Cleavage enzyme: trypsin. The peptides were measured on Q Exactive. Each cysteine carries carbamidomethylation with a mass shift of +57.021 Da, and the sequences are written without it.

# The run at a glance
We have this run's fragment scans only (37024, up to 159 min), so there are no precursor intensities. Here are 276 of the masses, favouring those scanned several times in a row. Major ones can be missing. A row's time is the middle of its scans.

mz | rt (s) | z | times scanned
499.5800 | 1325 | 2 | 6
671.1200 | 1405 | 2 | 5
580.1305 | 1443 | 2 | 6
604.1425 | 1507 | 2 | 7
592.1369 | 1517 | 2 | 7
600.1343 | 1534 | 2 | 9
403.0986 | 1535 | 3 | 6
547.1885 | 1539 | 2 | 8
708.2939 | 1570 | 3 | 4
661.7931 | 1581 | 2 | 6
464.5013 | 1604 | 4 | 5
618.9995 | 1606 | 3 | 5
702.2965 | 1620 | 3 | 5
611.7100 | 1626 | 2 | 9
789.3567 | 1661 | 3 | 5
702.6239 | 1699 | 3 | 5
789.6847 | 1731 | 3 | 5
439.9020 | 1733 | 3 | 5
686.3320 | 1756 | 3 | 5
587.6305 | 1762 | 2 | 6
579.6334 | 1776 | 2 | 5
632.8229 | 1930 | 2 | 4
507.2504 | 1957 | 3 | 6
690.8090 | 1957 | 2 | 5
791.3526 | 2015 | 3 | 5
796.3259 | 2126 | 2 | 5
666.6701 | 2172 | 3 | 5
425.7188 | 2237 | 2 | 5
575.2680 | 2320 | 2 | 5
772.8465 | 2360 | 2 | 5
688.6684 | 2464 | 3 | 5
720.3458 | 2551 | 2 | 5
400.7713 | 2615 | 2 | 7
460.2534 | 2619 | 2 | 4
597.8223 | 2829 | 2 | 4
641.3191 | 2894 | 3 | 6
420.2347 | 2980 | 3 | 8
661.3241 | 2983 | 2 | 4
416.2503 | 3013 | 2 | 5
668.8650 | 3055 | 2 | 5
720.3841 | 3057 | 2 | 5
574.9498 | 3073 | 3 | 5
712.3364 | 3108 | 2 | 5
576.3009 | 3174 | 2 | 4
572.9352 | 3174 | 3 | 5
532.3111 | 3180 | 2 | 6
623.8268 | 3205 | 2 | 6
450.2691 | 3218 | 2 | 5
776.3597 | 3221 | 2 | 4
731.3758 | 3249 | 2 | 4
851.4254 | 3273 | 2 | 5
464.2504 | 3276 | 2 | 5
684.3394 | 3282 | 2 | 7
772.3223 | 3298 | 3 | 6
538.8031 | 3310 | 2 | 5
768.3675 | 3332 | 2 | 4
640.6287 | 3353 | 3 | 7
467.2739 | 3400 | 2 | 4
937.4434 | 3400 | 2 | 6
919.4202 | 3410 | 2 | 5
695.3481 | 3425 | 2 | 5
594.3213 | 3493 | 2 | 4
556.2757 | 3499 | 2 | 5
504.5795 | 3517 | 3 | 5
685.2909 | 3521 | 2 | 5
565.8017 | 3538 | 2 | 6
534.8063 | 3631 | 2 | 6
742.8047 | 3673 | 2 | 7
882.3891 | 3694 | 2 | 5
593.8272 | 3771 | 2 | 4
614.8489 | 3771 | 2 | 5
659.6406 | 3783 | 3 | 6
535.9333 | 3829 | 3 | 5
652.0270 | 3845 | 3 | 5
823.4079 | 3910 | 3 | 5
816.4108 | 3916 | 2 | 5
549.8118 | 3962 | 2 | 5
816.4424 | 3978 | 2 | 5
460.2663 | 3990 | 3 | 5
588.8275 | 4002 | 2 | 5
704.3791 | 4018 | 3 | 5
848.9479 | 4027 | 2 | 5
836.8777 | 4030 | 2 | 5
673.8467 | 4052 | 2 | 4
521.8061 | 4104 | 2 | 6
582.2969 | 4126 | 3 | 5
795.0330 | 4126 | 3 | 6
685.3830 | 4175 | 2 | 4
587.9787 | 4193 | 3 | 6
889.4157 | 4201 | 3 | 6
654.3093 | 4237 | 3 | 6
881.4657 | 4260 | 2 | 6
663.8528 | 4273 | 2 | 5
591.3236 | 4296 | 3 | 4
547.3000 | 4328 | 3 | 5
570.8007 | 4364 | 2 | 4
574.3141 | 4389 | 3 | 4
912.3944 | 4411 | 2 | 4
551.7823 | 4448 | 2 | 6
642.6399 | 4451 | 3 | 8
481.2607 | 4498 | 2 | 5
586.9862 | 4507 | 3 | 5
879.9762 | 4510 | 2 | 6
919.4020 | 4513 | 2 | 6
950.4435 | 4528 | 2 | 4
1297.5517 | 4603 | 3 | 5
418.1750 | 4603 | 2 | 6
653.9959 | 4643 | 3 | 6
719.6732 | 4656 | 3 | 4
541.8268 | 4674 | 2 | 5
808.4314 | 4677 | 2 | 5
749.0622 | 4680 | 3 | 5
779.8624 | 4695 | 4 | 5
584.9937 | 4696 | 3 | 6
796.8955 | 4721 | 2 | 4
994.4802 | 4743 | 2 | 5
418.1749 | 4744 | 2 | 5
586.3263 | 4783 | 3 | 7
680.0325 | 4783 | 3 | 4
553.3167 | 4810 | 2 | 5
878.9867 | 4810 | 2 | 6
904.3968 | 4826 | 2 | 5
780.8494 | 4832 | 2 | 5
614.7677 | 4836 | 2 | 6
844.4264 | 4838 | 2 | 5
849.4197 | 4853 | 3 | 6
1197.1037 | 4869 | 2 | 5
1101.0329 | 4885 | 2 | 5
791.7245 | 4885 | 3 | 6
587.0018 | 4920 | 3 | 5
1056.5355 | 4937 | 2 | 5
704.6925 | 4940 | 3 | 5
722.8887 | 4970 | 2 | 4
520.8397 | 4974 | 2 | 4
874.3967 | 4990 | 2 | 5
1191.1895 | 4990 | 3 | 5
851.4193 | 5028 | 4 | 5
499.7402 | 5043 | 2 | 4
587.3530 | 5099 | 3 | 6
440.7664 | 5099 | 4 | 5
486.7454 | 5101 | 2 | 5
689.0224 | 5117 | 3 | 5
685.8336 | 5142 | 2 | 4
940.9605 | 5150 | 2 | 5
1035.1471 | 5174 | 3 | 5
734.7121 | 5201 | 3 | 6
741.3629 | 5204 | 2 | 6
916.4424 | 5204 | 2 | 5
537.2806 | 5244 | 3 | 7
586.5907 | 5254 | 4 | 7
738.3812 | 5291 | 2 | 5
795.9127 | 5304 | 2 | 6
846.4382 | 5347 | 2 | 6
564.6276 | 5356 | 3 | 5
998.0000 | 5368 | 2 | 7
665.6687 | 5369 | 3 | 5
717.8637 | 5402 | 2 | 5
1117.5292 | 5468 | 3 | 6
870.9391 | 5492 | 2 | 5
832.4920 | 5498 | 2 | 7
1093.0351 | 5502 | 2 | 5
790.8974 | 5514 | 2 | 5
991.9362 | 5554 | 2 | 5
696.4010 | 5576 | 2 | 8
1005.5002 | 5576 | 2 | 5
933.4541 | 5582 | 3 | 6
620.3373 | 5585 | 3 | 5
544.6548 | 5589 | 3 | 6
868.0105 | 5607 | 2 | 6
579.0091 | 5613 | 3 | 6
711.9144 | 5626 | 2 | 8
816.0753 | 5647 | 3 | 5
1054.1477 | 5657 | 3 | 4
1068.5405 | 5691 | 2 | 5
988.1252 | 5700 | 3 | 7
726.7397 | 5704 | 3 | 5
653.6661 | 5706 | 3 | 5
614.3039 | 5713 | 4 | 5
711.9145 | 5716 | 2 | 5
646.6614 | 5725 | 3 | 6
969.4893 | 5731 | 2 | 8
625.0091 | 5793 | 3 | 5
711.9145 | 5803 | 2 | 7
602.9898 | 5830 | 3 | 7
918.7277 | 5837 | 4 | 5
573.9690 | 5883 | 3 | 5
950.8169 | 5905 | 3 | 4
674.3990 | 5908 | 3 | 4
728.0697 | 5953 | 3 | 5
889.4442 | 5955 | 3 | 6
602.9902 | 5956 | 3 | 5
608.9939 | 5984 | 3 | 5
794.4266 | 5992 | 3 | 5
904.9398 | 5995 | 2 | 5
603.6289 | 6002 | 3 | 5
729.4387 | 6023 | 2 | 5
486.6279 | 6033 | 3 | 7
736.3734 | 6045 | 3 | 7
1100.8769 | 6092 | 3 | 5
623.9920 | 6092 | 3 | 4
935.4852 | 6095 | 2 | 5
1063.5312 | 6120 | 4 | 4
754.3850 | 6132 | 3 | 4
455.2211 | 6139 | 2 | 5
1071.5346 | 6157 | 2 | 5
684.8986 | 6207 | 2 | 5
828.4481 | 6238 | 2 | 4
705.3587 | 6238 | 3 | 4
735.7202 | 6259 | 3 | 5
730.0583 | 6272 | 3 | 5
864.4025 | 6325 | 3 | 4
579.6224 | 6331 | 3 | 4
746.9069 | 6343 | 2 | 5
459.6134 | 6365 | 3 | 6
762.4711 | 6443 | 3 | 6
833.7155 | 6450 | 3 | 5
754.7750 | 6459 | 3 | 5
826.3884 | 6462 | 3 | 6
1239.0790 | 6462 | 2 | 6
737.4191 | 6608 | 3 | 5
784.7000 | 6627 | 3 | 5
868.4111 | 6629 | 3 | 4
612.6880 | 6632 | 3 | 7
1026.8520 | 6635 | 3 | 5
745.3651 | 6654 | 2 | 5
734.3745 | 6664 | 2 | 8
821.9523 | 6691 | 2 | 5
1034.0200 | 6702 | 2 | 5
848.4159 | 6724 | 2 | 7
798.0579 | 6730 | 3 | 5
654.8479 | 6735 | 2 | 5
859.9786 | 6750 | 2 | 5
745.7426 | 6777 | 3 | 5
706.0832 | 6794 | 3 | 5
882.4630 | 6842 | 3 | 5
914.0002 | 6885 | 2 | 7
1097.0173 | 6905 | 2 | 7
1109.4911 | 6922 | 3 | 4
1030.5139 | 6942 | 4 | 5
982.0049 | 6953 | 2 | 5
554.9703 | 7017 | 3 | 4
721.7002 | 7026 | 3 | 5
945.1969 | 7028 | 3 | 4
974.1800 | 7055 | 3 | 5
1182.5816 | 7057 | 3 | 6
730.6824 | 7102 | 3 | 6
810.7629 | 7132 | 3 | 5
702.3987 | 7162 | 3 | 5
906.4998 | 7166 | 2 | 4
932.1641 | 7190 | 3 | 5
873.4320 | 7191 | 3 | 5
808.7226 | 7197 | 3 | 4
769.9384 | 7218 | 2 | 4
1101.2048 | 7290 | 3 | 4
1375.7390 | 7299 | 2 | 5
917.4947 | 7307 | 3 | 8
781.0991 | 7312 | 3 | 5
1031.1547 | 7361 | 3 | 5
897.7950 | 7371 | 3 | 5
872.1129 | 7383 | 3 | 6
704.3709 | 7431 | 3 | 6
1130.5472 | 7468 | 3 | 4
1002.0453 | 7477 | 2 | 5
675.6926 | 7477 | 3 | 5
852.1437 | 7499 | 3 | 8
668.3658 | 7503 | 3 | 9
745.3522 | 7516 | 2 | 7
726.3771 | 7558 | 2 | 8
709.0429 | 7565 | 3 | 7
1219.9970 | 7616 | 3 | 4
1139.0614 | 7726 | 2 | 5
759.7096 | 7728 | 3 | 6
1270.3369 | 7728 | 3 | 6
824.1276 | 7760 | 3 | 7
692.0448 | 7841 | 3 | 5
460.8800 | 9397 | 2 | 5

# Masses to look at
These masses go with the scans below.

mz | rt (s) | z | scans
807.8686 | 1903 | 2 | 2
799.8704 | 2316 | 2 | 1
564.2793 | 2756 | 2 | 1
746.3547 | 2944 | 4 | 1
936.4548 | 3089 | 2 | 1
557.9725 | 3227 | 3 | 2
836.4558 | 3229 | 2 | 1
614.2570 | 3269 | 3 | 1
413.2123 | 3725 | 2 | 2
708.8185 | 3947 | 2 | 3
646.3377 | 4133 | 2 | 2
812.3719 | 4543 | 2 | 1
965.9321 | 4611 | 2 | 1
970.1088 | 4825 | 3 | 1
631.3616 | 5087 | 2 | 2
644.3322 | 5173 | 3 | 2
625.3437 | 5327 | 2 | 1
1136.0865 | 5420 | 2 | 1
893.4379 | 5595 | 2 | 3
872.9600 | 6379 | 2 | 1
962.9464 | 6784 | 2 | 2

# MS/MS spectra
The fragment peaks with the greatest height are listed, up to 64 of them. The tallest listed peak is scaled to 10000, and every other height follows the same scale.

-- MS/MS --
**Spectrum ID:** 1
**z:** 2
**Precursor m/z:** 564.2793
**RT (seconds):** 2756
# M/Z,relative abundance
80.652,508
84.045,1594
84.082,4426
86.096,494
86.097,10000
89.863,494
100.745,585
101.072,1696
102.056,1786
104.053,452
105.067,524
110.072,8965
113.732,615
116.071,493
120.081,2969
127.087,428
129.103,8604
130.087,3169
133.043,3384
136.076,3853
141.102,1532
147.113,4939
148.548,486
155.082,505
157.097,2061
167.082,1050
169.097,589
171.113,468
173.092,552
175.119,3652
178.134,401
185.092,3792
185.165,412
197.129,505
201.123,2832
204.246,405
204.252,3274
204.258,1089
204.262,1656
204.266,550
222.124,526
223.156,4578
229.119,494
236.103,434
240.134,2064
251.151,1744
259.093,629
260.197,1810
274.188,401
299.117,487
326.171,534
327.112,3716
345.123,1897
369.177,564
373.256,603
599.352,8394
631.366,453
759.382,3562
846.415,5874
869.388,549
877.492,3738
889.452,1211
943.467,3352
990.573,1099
Top candidate: [+42.0106]-AAPSCPEVVR (99%)
Peak annotations: 175.119 y1, 274.188 y2, 373.256 y3, 599.352 y5, 759.382 y6, 846.415 y7, 943.467 y8, 185.092 b2, 369.177 b4, 167.082 b2-H2O, 157.097 a2, 326.171 PEV internal, 327.112 PSC-H2O internal, 345.123 PSC internal, 84.045 E-H2O immonium, 102.056 E immonium, 133.043 C(cam) immonium

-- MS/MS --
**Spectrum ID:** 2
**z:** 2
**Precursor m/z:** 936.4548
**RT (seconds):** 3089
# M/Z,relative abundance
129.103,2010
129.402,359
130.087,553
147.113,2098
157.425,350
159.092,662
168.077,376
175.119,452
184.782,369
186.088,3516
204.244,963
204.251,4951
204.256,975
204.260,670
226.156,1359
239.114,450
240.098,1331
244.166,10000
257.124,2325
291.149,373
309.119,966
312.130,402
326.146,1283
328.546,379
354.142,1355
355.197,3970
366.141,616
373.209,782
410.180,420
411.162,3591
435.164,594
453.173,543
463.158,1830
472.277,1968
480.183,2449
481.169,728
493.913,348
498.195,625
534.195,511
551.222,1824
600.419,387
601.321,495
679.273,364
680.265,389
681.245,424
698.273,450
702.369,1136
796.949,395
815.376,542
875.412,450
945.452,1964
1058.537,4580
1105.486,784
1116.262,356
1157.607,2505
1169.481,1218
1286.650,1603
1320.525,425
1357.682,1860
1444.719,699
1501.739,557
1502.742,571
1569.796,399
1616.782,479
Top candidate: QGANGSAEVLNETEVEPK (99%)
Peak annotations: 147.113 y1, 244.166 y2, 373.209 y3, 472.277 y4, 601.321 y5, 702.369 y6, 945.452 y8, 1058.537 y9, 1157.607 y10, 1286.650 y11, 1357.682 y12, 1444.719 y13, 1501.739 y14, 186.088 b2, 257.124 b3, 129.103 y1-H2O, 130.087 y1-NH3, 226.156 y2-H2O, 355.197 y3-H2O, 168.077 b2-H2O, 239.114 b3-H2O, 240.098 b3-NH3, 354.142 b4-NH3, 410.180 b5-H2O, 411.162 b5-NH3, 498.195 b6-NH3, 698.273 b8-NH3, 1502.742 y14 isotope

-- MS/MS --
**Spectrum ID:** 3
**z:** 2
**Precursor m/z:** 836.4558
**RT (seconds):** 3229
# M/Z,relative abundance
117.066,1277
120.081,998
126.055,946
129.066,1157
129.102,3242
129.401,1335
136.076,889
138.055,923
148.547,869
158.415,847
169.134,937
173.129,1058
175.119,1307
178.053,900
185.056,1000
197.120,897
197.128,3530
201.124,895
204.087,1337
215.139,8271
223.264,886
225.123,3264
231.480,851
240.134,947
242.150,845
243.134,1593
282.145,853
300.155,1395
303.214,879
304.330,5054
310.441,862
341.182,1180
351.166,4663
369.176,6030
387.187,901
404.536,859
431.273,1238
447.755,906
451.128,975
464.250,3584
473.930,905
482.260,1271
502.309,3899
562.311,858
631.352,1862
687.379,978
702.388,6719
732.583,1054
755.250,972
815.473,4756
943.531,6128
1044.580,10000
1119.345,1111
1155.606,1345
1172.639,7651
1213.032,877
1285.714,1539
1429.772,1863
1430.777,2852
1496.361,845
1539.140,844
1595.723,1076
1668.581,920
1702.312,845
Top candidate: EIGSLQTQLAEAQRK (99%)
Peak annotations: 303.214 y2, 431.273 y3, 502.309 y4, 631.352 y5, 702.388 y6, 815.473 y7, 943.531 y8, 1044.580 y9, 1172.639 y10, 1285.714 y11, 1429.772 y13, 243.134 b2, 300.155 b3, 387.187 b4, 129.102 y1-H2O, 1155.606 y10-NH3, 225.123 b2-H2O, 282.145 b3-H2O, 369.176 b4-H2O, 482.260 b5-H2O, 215.139 a2, 173.129 SL-CO internal, 201.124 SL internal, 242.150 LQ internal, 1430.777 y13 isotope

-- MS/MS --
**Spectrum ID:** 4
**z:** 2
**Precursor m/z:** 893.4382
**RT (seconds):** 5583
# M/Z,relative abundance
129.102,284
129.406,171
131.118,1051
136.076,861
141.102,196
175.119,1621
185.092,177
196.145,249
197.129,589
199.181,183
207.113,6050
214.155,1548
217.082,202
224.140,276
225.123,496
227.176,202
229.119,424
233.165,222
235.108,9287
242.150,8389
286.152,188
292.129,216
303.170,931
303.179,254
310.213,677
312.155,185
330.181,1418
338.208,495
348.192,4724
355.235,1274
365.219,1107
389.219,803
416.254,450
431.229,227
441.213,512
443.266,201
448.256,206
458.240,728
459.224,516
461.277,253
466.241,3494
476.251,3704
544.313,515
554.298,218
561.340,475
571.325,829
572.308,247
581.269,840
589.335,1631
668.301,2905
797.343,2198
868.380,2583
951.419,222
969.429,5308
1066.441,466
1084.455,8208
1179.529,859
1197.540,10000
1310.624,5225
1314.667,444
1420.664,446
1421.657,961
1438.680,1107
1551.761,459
Top candidate: SFLQIIDTAESDYQR (99%)
Peak annotations: 175.119 y1, 303.179 y2, 466.241 y3, 581.269 y4, 668.301 y5, 797.343 y6, 868.380 y7, 969.429 y8, 1084.455 y9, 1197.540 y10, 1310.624 y11, 1438.680 y12, 1551.761 y13, 235.108 b2, 348.192 b3, 476.251 b4, 589.335 b5, 286.152 y2-NH3, 951.419 y8-H2O, 1066.441 y9-H2O, 1179.529 y10-H2O, 1420.664 y12-H2O, 1421.657 y12-NH3, 330.181 b3-H2O, 458.240 b4-H2O, 459.224 b4-NH3, 571.325 b5-H2O, 572.308 b5-NH3, 207.113 a2, 448.256 a4, 561.340 a5, 199.181 II-CO internal, 214.155 LQ-CO internal, 217.082 DT internal, 227.176 II internal, 229.119 ID internal, 242.150 LQ internal, 292.129 YQ internal, 355.235 LQI internal, 389.219 FLQ internal, 136.076 Y immonium

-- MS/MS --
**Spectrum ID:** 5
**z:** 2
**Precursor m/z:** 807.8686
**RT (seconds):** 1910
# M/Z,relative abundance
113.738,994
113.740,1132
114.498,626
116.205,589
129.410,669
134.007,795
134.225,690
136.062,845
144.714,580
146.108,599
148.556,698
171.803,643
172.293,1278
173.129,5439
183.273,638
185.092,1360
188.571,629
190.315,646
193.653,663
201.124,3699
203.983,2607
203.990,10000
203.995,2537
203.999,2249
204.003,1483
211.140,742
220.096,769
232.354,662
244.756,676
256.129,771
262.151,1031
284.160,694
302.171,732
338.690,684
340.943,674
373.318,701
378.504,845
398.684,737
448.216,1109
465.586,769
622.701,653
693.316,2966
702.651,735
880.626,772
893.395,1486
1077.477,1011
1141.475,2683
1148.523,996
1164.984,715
Top candidate: TVTTATM[+15.9949]EASSAGESR (90%)
Peak annotations: 262.151 y2, 448.216 y4, 693.316 y7, 893.395 y9, 1141.475 y11, 201.124 b2, 302.171 b3, 1077.477 y11-CH4SO, 1148.523 y12-CH4SO, 284.160 b3-H2O, 173.129 a2

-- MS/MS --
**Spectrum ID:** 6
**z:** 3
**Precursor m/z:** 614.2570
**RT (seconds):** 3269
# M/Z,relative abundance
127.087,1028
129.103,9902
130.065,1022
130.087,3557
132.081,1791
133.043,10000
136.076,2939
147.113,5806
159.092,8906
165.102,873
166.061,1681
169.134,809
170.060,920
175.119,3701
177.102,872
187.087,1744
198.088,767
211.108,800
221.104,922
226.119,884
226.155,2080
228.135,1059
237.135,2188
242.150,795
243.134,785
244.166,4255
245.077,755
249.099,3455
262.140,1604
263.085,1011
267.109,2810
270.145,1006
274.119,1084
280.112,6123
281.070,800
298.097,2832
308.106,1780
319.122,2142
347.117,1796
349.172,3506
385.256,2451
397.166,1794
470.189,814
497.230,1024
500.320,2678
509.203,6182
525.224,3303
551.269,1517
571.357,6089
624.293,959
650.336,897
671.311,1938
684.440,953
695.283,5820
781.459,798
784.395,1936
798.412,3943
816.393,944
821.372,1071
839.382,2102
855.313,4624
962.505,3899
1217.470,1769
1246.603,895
Top candidate: VQCHVASGFCWCSDK (99%)
Peak annotations: 147.113 y1, 262.140 y2, 349.172 y3, 509.203 y4, 695.283 y5, 855.313 y6, 1217.470 y10, 228.135 b2, 525.224 b4, 624.293 b5, 839.382 b8, 129.103 y1-H2O, 130.087 y1-NH3, 211.108 b2-NH3, 821.372 b8-H2O, 497.230 a4, 397.166 CHV internal, 133.043 C(cam) immonium, 159.092 W immonium
Probable second peptide in the scan: CFSTVSAEDCLAGAKPK/3 at m/z 614.29, with 244.166 y2, 308.106 b2, 500.320 y5, 571.357 y6, 684.440 y7, 1246.603 y12

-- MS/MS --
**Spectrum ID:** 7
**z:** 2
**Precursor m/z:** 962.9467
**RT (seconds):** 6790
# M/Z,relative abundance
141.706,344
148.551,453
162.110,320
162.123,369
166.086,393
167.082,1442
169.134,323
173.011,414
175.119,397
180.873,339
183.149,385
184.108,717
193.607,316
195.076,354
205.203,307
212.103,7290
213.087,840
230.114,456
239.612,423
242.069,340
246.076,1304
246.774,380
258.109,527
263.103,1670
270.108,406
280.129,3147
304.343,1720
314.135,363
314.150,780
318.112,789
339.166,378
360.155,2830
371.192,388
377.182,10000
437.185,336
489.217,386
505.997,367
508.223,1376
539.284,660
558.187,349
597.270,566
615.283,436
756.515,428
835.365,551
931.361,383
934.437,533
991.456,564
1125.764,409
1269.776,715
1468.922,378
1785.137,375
Top candidate: AMDFLQEVGPDTLMPNF (99%)
Peak annotations: 166.086 y1, 280.129 y2, 377.182 y3, 508.223 y4, 318.112 b3, 835.365 b7, 934.437 b8, 991.456 b9, 263.103 y2-NH3, 360.155 y3-NH3, 184.108 PN-CO internal, 212.103 PN internal, 213.087 PD internal, 230.114 QE-CO internal, 258.109 QE internal, 270.108 GPD internal, 314.135 PDT internal, 371.192 LQE internal

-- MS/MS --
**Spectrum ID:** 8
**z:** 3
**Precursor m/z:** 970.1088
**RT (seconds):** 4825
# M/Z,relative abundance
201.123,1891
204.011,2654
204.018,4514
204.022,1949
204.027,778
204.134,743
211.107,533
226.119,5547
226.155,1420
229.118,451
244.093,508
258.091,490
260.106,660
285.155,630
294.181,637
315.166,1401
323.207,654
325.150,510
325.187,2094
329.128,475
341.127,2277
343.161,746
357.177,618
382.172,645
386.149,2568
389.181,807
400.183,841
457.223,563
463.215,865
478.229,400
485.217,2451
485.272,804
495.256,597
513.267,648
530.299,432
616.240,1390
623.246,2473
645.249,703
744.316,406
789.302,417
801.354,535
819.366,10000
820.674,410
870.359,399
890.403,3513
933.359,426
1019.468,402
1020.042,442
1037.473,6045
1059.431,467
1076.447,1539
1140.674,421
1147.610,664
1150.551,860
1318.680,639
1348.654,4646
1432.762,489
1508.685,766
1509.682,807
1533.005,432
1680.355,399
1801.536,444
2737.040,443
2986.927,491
Top candidate: EVNGIGSCVCPQVCPTIFAPVCGSDGK (99%)
Peak annotations: 204.134 y2, 463.215 y5, 623.246 y6, 819.366 y8, 890.403 y9, 1037.473 y10, 1150.551 y11, 1348.654 y13, 1508.685 y14, 229.118 b2, 343.161 b3, 400.183 b4, 513.267 b5, 1076.447 b10, 801.354 y8-H2O, 1019.468 y10-H2O, 211.107 b2-H2O, 325.150 b3-H2O, 382.172 b4-H2O, 495.256 b5-H2O, 1059.431 b10-NH3, 201.123 a2, 315.166 a3, 485.272 a5, 226.119 PQ internal, 258.091 CP internal, 260.106 CV internal, 285.155 NGI internal, 325.187 PQV internal, 386.149 CPQ internal, 485.217 VCPQ internal, 530.299 PTIFA internal, 616.240 PVCGSD internal, 1509.682 y14 isotope

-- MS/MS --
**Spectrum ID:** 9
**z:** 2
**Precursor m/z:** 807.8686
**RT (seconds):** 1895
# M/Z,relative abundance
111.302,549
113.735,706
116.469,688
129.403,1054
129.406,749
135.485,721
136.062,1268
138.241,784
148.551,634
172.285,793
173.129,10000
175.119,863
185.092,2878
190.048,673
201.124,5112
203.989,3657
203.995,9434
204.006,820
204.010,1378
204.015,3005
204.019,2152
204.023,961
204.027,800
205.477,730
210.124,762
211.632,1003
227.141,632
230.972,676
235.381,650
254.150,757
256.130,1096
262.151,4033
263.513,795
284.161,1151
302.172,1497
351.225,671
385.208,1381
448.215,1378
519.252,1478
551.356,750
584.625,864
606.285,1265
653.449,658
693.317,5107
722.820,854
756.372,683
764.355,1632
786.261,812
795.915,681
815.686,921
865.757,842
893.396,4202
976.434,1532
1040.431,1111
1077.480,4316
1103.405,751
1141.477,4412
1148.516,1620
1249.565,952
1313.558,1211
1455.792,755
The same precursor as scan 5 and at about the same time. The peaks in common include that scan's b2, b3, y2, y4, y7, y9 and y11.
Top candidate: TVTTATM[+15.9949]EASSAGESR (99%)
Peak annotations: 175.119 y1, 262.151 y2, 448.215 y4, 519.252 y5, 606.285 y6, 693.317 y7, 764.355 y8, 893.396 y9, 1040.431 y10, 1141.477 y11, 1313.558 y13, 201.124 b2, 302.172 b3, 976.434 y10-CH4SO, 1077.480 y11-CH4SO, 1148.516 y12-CH4SO, 1249.565 y13-CH4SO, 284.161 b3-H2O, 385.208 b4-H2O, 173.129 a2

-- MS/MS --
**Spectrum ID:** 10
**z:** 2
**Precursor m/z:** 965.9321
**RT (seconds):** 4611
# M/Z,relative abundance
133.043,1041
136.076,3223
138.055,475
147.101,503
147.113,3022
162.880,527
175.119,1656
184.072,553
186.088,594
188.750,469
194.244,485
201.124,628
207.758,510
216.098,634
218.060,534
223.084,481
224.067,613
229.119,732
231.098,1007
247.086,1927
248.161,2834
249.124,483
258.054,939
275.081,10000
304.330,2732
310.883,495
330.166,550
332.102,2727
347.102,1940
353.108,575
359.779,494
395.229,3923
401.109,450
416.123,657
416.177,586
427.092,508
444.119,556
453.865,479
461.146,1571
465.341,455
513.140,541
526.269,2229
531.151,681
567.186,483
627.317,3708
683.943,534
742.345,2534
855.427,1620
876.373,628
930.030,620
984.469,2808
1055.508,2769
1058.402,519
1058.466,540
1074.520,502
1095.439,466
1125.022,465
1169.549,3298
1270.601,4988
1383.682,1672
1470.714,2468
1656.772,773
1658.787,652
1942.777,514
Top candidate: NCGESLTNAELDTMFTK (99%)
Peak annotations: 147.113 y1, 248.161 y2, 395.229 y3, 526.269 y4, 627.317 y5, 742.345 y6, 855.427 y7, 984.469 y8, 1055.508 y9, 1169.549 y10, 1270.601 y11, 1383.682 y12, 1470.714 y13, 1656.772 y15, 275.081 b2, 332.102 b3, 461.146 b4, 258.054 b2-NH3, 444.119 b4-NH3, 531.151 b5-NH3, 247.086 a2, 186.088 NA internal, 201.124 SL internal, 216.098 TN internal, 218.060 CG internal, 229.119 LD internal, 249.124 FT internal, 330.166 ESL internal, 347.102 CGE internal, 416.177 TNAE internal, 133.043 C(cam) immonium

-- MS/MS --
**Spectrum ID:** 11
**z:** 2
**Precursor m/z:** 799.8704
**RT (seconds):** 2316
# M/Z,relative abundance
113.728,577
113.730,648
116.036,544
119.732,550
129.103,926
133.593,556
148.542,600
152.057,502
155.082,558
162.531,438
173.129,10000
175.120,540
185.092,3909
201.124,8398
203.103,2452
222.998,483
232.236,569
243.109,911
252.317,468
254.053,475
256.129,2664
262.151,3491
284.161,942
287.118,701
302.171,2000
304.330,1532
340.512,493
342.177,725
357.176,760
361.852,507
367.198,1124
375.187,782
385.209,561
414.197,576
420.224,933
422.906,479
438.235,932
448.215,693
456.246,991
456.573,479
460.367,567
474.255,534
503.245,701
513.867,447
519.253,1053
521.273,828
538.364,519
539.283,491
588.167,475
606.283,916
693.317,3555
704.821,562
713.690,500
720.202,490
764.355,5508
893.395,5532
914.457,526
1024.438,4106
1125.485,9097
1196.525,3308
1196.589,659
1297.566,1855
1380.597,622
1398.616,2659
Relative to scan 5, this peptide measures about 16.00 Da lighter. Recurring here: that scan's b2, b3, y2, y4, y7 and y9. Moved by the same mass: that scan's y11 to 1125.485.
Top candidate: TVTTATMEASSAGESR (99%)
Peak annotations: 175.120 y1, 262.151 y2, 448.215 y4, 519.253 y5, 606.283 y6, 693.317 y7, 764.355 y8, 893.395 y9, 1024.438 y10, 1125.485 y11, 1196.525 y12, 1297.566 y13, 1398.616 y14, 201.124 b2, 302.171 b3, 474.255 b5, 1380.597 y14-H2O, 284.161 b3-H2O, 385.209 b4-H2O, 456.246 b5-H2O, 173.129 a2, 185.092 TT-H2O internal, 203.103 TT internal, 375.187 TTAT internal

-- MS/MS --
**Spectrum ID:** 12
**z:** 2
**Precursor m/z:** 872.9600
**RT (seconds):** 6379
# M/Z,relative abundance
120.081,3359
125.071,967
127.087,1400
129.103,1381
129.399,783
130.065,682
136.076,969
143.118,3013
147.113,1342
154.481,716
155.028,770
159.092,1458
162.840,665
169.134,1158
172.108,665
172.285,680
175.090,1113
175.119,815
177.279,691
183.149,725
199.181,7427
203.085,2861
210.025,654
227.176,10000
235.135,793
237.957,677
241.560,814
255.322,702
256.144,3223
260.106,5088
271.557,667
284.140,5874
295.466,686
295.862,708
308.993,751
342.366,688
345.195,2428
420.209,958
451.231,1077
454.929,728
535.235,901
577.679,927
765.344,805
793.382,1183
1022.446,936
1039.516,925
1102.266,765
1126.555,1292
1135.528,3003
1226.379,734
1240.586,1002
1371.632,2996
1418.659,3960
Top candidate: LLVPWLQEMVDSDAK as its M+1 isotope (90%)
Peak annotations: 147.113 y1, 420.209 y4, 535.235 y5, 765.344 y7, 1022.446 y9, 1135.528 y10, 1418.659 y12, 227.176 b2, 129.103 y1-H2O, 199.181 a2, 159.092 W immonium

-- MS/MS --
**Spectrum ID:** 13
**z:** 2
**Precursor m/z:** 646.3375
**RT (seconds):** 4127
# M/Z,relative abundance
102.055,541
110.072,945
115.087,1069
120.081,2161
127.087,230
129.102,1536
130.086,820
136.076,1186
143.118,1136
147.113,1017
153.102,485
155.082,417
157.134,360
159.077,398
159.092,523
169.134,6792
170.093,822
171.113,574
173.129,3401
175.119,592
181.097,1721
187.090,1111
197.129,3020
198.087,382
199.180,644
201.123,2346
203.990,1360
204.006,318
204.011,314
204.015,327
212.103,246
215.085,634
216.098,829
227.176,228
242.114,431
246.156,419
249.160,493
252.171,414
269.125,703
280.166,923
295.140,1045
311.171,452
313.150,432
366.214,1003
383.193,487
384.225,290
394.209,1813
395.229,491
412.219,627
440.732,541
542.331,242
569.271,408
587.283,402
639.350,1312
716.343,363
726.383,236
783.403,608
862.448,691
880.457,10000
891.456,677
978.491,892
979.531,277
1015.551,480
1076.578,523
Top candidate: GGTPVPGSPFTFK (99%)
Peak annotations: 147.113 y1, 395.229 y3, 639.350 y5, 726.383 y6, 783.403 y7, 880.457 y8, 440.732 y8²⁺, 979.531 y9, 1076.578 y10, 216.098 b3, 313.150 b4, 412.219 b5, 129.102 y1-H2O, 130.086 y1-NH3, 862.448 y8-H2O, 198.087 b3-H2O, 295.140 b4-H2O, 394.209 b5-H2O, 384.225 a5, 242.114 PGS internal, 587.283 PGSPFT internal, 120.081 F immonium

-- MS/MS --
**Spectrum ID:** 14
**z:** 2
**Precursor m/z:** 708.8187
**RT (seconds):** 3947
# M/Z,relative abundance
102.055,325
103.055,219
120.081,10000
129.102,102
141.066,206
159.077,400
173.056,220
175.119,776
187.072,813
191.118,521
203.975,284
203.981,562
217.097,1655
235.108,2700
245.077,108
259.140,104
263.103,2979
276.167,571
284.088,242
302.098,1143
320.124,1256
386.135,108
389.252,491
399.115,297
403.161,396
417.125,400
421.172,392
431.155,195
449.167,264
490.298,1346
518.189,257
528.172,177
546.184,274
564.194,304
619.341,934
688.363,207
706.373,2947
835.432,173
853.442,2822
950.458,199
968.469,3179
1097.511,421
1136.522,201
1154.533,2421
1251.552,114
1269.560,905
Top candidate: FDADDVMYRER (40%)
Peak annotations: 175.119 y1, 853.442 y6, 968.469 y7, 1154.533 y9, 1269.560 y10, 263.103 b2, 449.167 b4, 564.194 b5, 835.432 y6-H2O, 950.458 y7-H2O, 1136.522 y9-H2O, 1251.552 y10-H2O, 431.155 b4-H2O, 546.184 b5-H2O, 235.108 a2, 421.172 a4, 159.077 DA-CO internal, 187.072 DA internal, 302.098 DAD internal, 417.125 DADD internal, 102.055 E immonium, 120.081 F immonium

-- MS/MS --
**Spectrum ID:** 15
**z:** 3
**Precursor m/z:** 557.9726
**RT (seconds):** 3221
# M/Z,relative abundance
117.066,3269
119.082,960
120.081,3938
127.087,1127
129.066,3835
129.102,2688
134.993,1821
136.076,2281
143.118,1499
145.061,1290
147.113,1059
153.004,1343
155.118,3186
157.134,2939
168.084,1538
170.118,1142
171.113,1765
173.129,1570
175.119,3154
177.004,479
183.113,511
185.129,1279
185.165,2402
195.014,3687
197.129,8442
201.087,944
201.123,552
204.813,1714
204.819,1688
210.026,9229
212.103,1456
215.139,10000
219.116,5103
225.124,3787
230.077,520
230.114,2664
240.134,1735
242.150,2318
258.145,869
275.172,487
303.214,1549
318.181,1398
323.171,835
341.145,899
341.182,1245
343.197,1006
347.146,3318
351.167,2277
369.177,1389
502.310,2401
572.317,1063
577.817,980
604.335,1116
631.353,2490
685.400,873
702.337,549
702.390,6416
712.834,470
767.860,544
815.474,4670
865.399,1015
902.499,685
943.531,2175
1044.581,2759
The same neutral mass as scan 3, at another charge and at about the same time. Shared peaks include that scan's y2, y4, y5, y6, y7, y8 and y9.
Top candidate: EIGSLQTQLAEAQRK (99%)
Peak annotations: 147.113 y1, 303.214 y2, 502.310 y4, 631.353 y5, 702.390 y6, 815.474 y7, 943.531 y8, 1044.581 y9, 129.102 y1-H2O, 577.817 y10-H2O²⁺, 225.124 b2-H2O, 369.177 b4-H2O, 215.139 a2, 240.134 IGS-H2O internal, 258.145 IGS internal, 343.197 LQT internal

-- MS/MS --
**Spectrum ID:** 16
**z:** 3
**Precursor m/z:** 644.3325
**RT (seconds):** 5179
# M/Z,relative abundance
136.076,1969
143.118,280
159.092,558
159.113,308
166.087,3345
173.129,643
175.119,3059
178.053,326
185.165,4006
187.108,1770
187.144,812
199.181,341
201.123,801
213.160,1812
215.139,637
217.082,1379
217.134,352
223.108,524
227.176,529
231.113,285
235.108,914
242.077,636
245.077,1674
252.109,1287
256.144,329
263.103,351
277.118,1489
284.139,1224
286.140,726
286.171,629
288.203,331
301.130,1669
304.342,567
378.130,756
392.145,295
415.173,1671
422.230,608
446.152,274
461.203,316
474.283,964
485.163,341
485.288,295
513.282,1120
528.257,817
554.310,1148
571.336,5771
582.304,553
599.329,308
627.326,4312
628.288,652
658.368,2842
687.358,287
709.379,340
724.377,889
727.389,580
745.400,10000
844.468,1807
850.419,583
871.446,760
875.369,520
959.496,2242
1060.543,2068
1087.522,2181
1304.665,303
Top candidate: VLYHNPFTDVSSPWLR (99%)
Peak annotations: 175.119 y1, 288.203 y2, 474.283 y3, 571.336 y4, 286.171 y4²⁺, 658.368 y5, 745.400 y6, 844.468 y7, 959.496 y8, 1060.543 y9, 1304.665 y11, 213.160 b2, 513.282 b4, 627.326 b5, 724.377 b6, 871.446 b7, 1087.522 b9, 554.310 y4-NH3, 727.389 y6-H2O, 185.165 a2, 485.288 a4, 599.329 a5, 159.113 VS-CO internal, 187.108 VS internal, 217.082 TD internal, 252.109 HN internal, 256.144 PW-CO internal, 284.139 PW internal, 301.130 YH internal, 415.173 YHN internal, 461.203 PFTD internal, 528.257 LYHN internal, 136.076 Y immonium, 159.092 W immonium

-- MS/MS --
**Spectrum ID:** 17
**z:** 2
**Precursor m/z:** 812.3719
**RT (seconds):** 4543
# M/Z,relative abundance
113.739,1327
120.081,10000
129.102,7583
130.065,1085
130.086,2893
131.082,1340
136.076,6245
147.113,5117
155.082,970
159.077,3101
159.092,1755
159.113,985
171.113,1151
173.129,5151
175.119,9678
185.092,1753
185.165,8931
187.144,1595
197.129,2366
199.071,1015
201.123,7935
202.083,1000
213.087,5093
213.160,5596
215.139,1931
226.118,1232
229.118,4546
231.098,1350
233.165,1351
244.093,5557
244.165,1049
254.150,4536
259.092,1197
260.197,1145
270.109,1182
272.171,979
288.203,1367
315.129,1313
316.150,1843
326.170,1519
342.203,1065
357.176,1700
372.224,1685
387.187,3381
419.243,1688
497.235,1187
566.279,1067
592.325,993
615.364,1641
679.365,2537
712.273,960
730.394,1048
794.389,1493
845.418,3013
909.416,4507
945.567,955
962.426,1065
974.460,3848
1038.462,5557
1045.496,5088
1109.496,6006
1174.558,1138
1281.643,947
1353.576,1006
Top candidate: ASLDQAEDDIM[+15.9949]MLR (95%); or ASLDQAEDDIMM[+15.9949]LR (5%)
Peak annotations under the best match: 175.119 y1, 288.203 y2, 419.243 y3, 566.279 y4, 679.365 y5, 794.389 y6, 909.416 y7, 1038.462 y8, 1109.496 y9, 159.077 b2, 387.187 b4, 615.364 y5-CH4SO, 730.394 y6-CH4SO, 845.418 y7-CH4SO, 974.460 y8-CH4SO, 1045.496 y9-CH4SO, 254.150 b3-H2O, 497.235 b5-H2O, 131.082 a2, 244.165 a3, 315.129 DQA internal, 316.150 SLD internal, 357.176 LDQ internal

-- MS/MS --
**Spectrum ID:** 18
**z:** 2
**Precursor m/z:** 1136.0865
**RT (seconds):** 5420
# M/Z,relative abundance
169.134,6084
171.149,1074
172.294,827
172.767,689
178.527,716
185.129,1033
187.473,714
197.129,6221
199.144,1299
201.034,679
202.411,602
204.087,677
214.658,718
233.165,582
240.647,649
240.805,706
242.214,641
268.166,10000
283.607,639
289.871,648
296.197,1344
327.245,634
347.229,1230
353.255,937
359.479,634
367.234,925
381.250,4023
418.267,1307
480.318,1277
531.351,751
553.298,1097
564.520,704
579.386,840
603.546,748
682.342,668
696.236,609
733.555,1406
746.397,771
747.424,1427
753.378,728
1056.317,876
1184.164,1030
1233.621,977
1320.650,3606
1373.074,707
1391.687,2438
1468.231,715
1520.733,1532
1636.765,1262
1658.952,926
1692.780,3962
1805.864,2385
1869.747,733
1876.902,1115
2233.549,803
Top candidate: VVPVALGDEASDEELSEIASLK (99%)
Peak annotations: 347.229 y3, 418.267 y4, 531.351 y5, 747.424 y7, 1233.621 y11, 1320.650 y12, 1391.687 y13, 1520.733 y14, 1692.780 y16, 1805.864 y17, 1876.902 y18, 199.144 b2, 296.197 b3, 579.386 b6, 171.149 a2, 268.166 PVA internal, 367.234 VPVA internal, 381.250 PVAL internal, 553.298 PVALGD internal

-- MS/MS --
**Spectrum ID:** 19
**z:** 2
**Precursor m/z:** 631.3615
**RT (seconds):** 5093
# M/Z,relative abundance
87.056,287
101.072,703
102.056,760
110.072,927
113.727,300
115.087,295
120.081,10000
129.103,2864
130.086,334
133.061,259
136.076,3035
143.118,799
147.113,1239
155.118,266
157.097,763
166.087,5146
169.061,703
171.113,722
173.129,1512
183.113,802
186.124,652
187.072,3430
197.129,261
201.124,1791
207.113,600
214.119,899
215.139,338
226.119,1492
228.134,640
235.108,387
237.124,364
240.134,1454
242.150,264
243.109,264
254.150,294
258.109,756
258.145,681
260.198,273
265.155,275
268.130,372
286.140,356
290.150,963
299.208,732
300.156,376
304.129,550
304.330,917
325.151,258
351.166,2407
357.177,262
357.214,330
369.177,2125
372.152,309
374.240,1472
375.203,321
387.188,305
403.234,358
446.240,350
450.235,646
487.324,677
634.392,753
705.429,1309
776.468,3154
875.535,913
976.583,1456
Top candidate: EGVTVAAFINLK (99%)
Peak annotations: 147.113 y1, 260.198 y2, 374.240 y3, 487.324 y4, 634.392 y5, 705.429 y6, 776.468 y7, 875.535 y8, 976.583 y9, 187.072 b2, 286.140 b3, 387.188 b4, 129.103 y1-H2O, 130.086 y1-NH3, 357.214 y3-NH3, 169.061 b2-H2O, 268.130 b3-H2O, 369.177 b4-H2O, 102.056 a1, 258.145 a3, 143.118 VA-CO internal, 157.097 GV internal, 171.113 VA internal, 173.129 VT-CO internal, 183.113 VT-H2O internal, 201.124 VT internal, 228.134 IN internal, 242.150 VAA internal, 290.150 AAF internal, 375.203 FIN internal, 403.234 AAFI internal, 446.240 AFIN internal, 87.056 N immonium, 120.081 F immonium

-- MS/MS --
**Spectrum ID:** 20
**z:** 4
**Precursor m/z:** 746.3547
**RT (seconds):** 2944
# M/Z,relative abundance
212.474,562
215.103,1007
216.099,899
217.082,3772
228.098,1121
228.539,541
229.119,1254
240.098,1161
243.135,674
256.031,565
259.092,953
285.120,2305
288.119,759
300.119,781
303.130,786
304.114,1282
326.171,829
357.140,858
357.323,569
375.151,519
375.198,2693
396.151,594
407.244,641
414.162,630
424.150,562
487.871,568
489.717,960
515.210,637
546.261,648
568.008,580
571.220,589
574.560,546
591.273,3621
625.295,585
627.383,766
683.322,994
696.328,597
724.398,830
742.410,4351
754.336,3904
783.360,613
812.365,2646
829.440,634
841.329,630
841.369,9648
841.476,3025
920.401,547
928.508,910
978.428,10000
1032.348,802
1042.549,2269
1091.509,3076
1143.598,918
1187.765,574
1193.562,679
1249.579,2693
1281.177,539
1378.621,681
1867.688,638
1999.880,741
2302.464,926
Top candidate: KKEQLDVSGGTSESSAEGTIHSYSEAER (99%)
Peak annotations: 375.198 y3, 591.273 y5, 754.336 y6, 841.369 y7, 978.428 y8, 489.717 y8²⁺, 1091.509 y9, 546.261 y9²⁺, 1249.579 y11, 625.295 y11²⁺, 1378.621 y12, 812.365 y15²⁺, 920.401 y17²⁺, 627.383 b5, 742.410 b6, 841.476 b7, 928.508 b8, 1042.549 b10, 1143.598 b11, 724.398 b6-H2O, 215.103 DV internal, 216.099 GGT internal, 217.082 SE internal, 229.119 LD internal, 288.119 SAE internal, 303.130 SGGT internal, 304.114 SES internal, 375.151 GTSE internal

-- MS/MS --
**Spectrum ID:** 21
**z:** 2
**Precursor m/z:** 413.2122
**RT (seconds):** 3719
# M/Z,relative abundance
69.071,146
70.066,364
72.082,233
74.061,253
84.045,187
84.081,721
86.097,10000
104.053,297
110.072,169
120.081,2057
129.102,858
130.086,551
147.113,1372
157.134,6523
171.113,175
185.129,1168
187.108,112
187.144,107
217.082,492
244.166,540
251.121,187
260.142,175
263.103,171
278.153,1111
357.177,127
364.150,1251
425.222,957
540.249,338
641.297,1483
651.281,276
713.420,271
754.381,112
Top candidate: ALTDFMK (99%)
Peak annotations: 147.113 y1, 278.153 y2, 425.222 y3, 540.249 y4, 641.297 y5, 754.381 y6, 185.129 b2, 129.102 y1-H2O, 130.086 y1-NH3, 260.142 y2-H2O, 157.134 a2, 217.082 TD internal, 263.103 DF internal, 364.150 TDF internal, 74.061 T immonium, 84.081 K-NH3 immonium, 86.097 L/I immonium, 104.053 M immonium, 120.081 F immonium

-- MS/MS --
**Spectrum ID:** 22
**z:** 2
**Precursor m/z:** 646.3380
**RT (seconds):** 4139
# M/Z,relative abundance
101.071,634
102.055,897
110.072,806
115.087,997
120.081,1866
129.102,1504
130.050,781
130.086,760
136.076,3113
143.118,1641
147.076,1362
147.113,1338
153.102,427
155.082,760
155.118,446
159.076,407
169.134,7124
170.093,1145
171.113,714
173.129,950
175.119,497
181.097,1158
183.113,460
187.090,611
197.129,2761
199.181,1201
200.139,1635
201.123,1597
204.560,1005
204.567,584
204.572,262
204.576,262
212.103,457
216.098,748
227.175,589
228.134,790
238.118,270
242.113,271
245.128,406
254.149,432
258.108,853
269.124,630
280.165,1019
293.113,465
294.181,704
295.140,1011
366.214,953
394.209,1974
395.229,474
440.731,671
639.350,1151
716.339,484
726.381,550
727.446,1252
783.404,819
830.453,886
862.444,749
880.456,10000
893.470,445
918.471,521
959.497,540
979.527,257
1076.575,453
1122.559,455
Same precursor as scan 13 and at about the same time. The peaks in common include that scan's y3, y5, y6, y7, y8, y8²⁺, y9 and y10.
Top candidate: GGTPVPGSPFTFK (99%)
Peak annotations: 147.113 y1, 294.181 y2, 395.229 y3, 639.350 y5, 726.381 y6, 783.404 y7, 880.456 y8, 440.731 y8²⁺, 979.527 y9, 1076.575 y10, 216.098 b3, 129.102 y1-H2O, 130.086 y1-NH3, 862.444 y8-H2O, 295.140 b4-H2O, 394.209 b5-H2O, 242.113 PGS internal, 254.149 VPG internal, 120.081 F immonium

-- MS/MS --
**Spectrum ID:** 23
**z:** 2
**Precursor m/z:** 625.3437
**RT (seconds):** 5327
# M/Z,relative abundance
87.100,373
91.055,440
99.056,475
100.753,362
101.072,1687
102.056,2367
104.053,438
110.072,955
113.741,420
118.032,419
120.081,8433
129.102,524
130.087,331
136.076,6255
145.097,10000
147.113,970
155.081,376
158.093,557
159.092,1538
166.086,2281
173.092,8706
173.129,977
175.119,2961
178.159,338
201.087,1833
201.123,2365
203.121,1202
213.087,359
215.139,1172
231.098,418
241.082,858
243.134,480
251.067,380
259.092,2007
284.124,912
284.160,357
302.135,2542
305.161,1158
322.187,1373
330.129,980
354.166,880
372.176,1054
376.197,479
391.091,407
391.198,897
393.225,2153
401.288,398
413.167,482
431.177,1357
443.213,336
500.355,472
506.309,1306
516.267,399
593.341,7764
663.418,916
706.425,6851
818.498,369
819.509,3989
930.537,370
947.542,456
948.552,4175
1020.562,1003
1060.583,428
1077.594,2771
Top candidate: TAEELLSIAFR (99%)
Peak annotations: 175.119 y1, 322.187 y2, 393.225 y3, 506.309 y4, 593.341 y5, 706.425 y6, 819.509 y7, 948.552 y8, 1077.594 y9, 173.092 b2, 302.135 b3, 431.177 b4, 158.093 y1-NH3, 305.161 y2-NH3, 376.197 y3-NH3, 930.537 y8-H2O, 155.081 b2-H2O, 284.124 b3-H2O, 413.167 b4-H2O, 145.097 a2, 173.129 LS-CO internal, 201.087 AE internal, 201.123 LS internal, 215.139 EL-CO internal, 231.098 EE-CO internal, 241.082 EE-H2O internal, 243.134 EL internal, 259.092 EE internal, 330.129 AEE internal, 354.166 EEL-H2O internal, 372.176 EEL internal, 443.213 AEEL internal, 102.056 E immonium, 120.081 F immonium
Probable second peptide in the scan: EVGGGWYVLLR/2 at m/z 624.84, with 401.288 y3, 500.355 y4, 663.418 y5, 1020.562 y9

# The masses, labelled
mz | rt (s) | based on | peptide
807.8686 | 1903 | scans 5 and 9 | TVTTATM[+15.9949]EASSAGESR
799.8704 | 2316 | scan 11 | TVTTATMEASSAGESR
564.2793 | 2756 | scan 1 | [+42.0106]-AAPSCPEVVR
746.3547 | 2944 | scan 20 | KKEQLDVSGGTSESSAEGTIHSYSEAER
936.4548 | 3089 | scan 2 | QGANGSAEVLNETEVEPK
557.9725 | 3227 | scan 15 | EIGSLQTQLAEAQRK
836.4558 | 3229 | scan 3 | EIGSLQTQLAEAQRK
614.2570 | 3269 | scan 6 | VQCHVASGFCWCSDK
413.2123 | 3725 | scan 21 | ALTDFMK
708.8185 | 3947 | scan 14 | FDADDVMYRER (only a guess)
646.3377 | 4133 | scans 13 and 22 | GGTPVPGSPFTFK
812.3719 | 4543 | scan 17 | ASLDQAEDDIM[+15.9949]MLR (site uncertain)
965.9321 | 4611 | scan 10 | NCGESLTNAELDTMFTK
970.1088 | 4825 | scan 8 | EVNGIGSCVCPQVCPTIFAPVCGSDGK
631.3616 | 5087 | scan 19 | EGVTVAAFINLK
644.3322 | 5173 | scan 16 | VLYHNPFTDVSSPWLR
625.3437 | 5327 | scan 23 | TAEELLSIAFR
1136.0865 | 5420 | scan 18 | VVPVALGDEASDEELSEIASLK
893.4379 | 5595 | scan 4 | SFLQIIDTAESDYQR
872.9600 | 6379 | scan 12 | LLVPWLQEMVDSDAK as its M+1 isotope
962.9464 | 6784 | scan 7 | AMDFLQEVGPDTLMPNF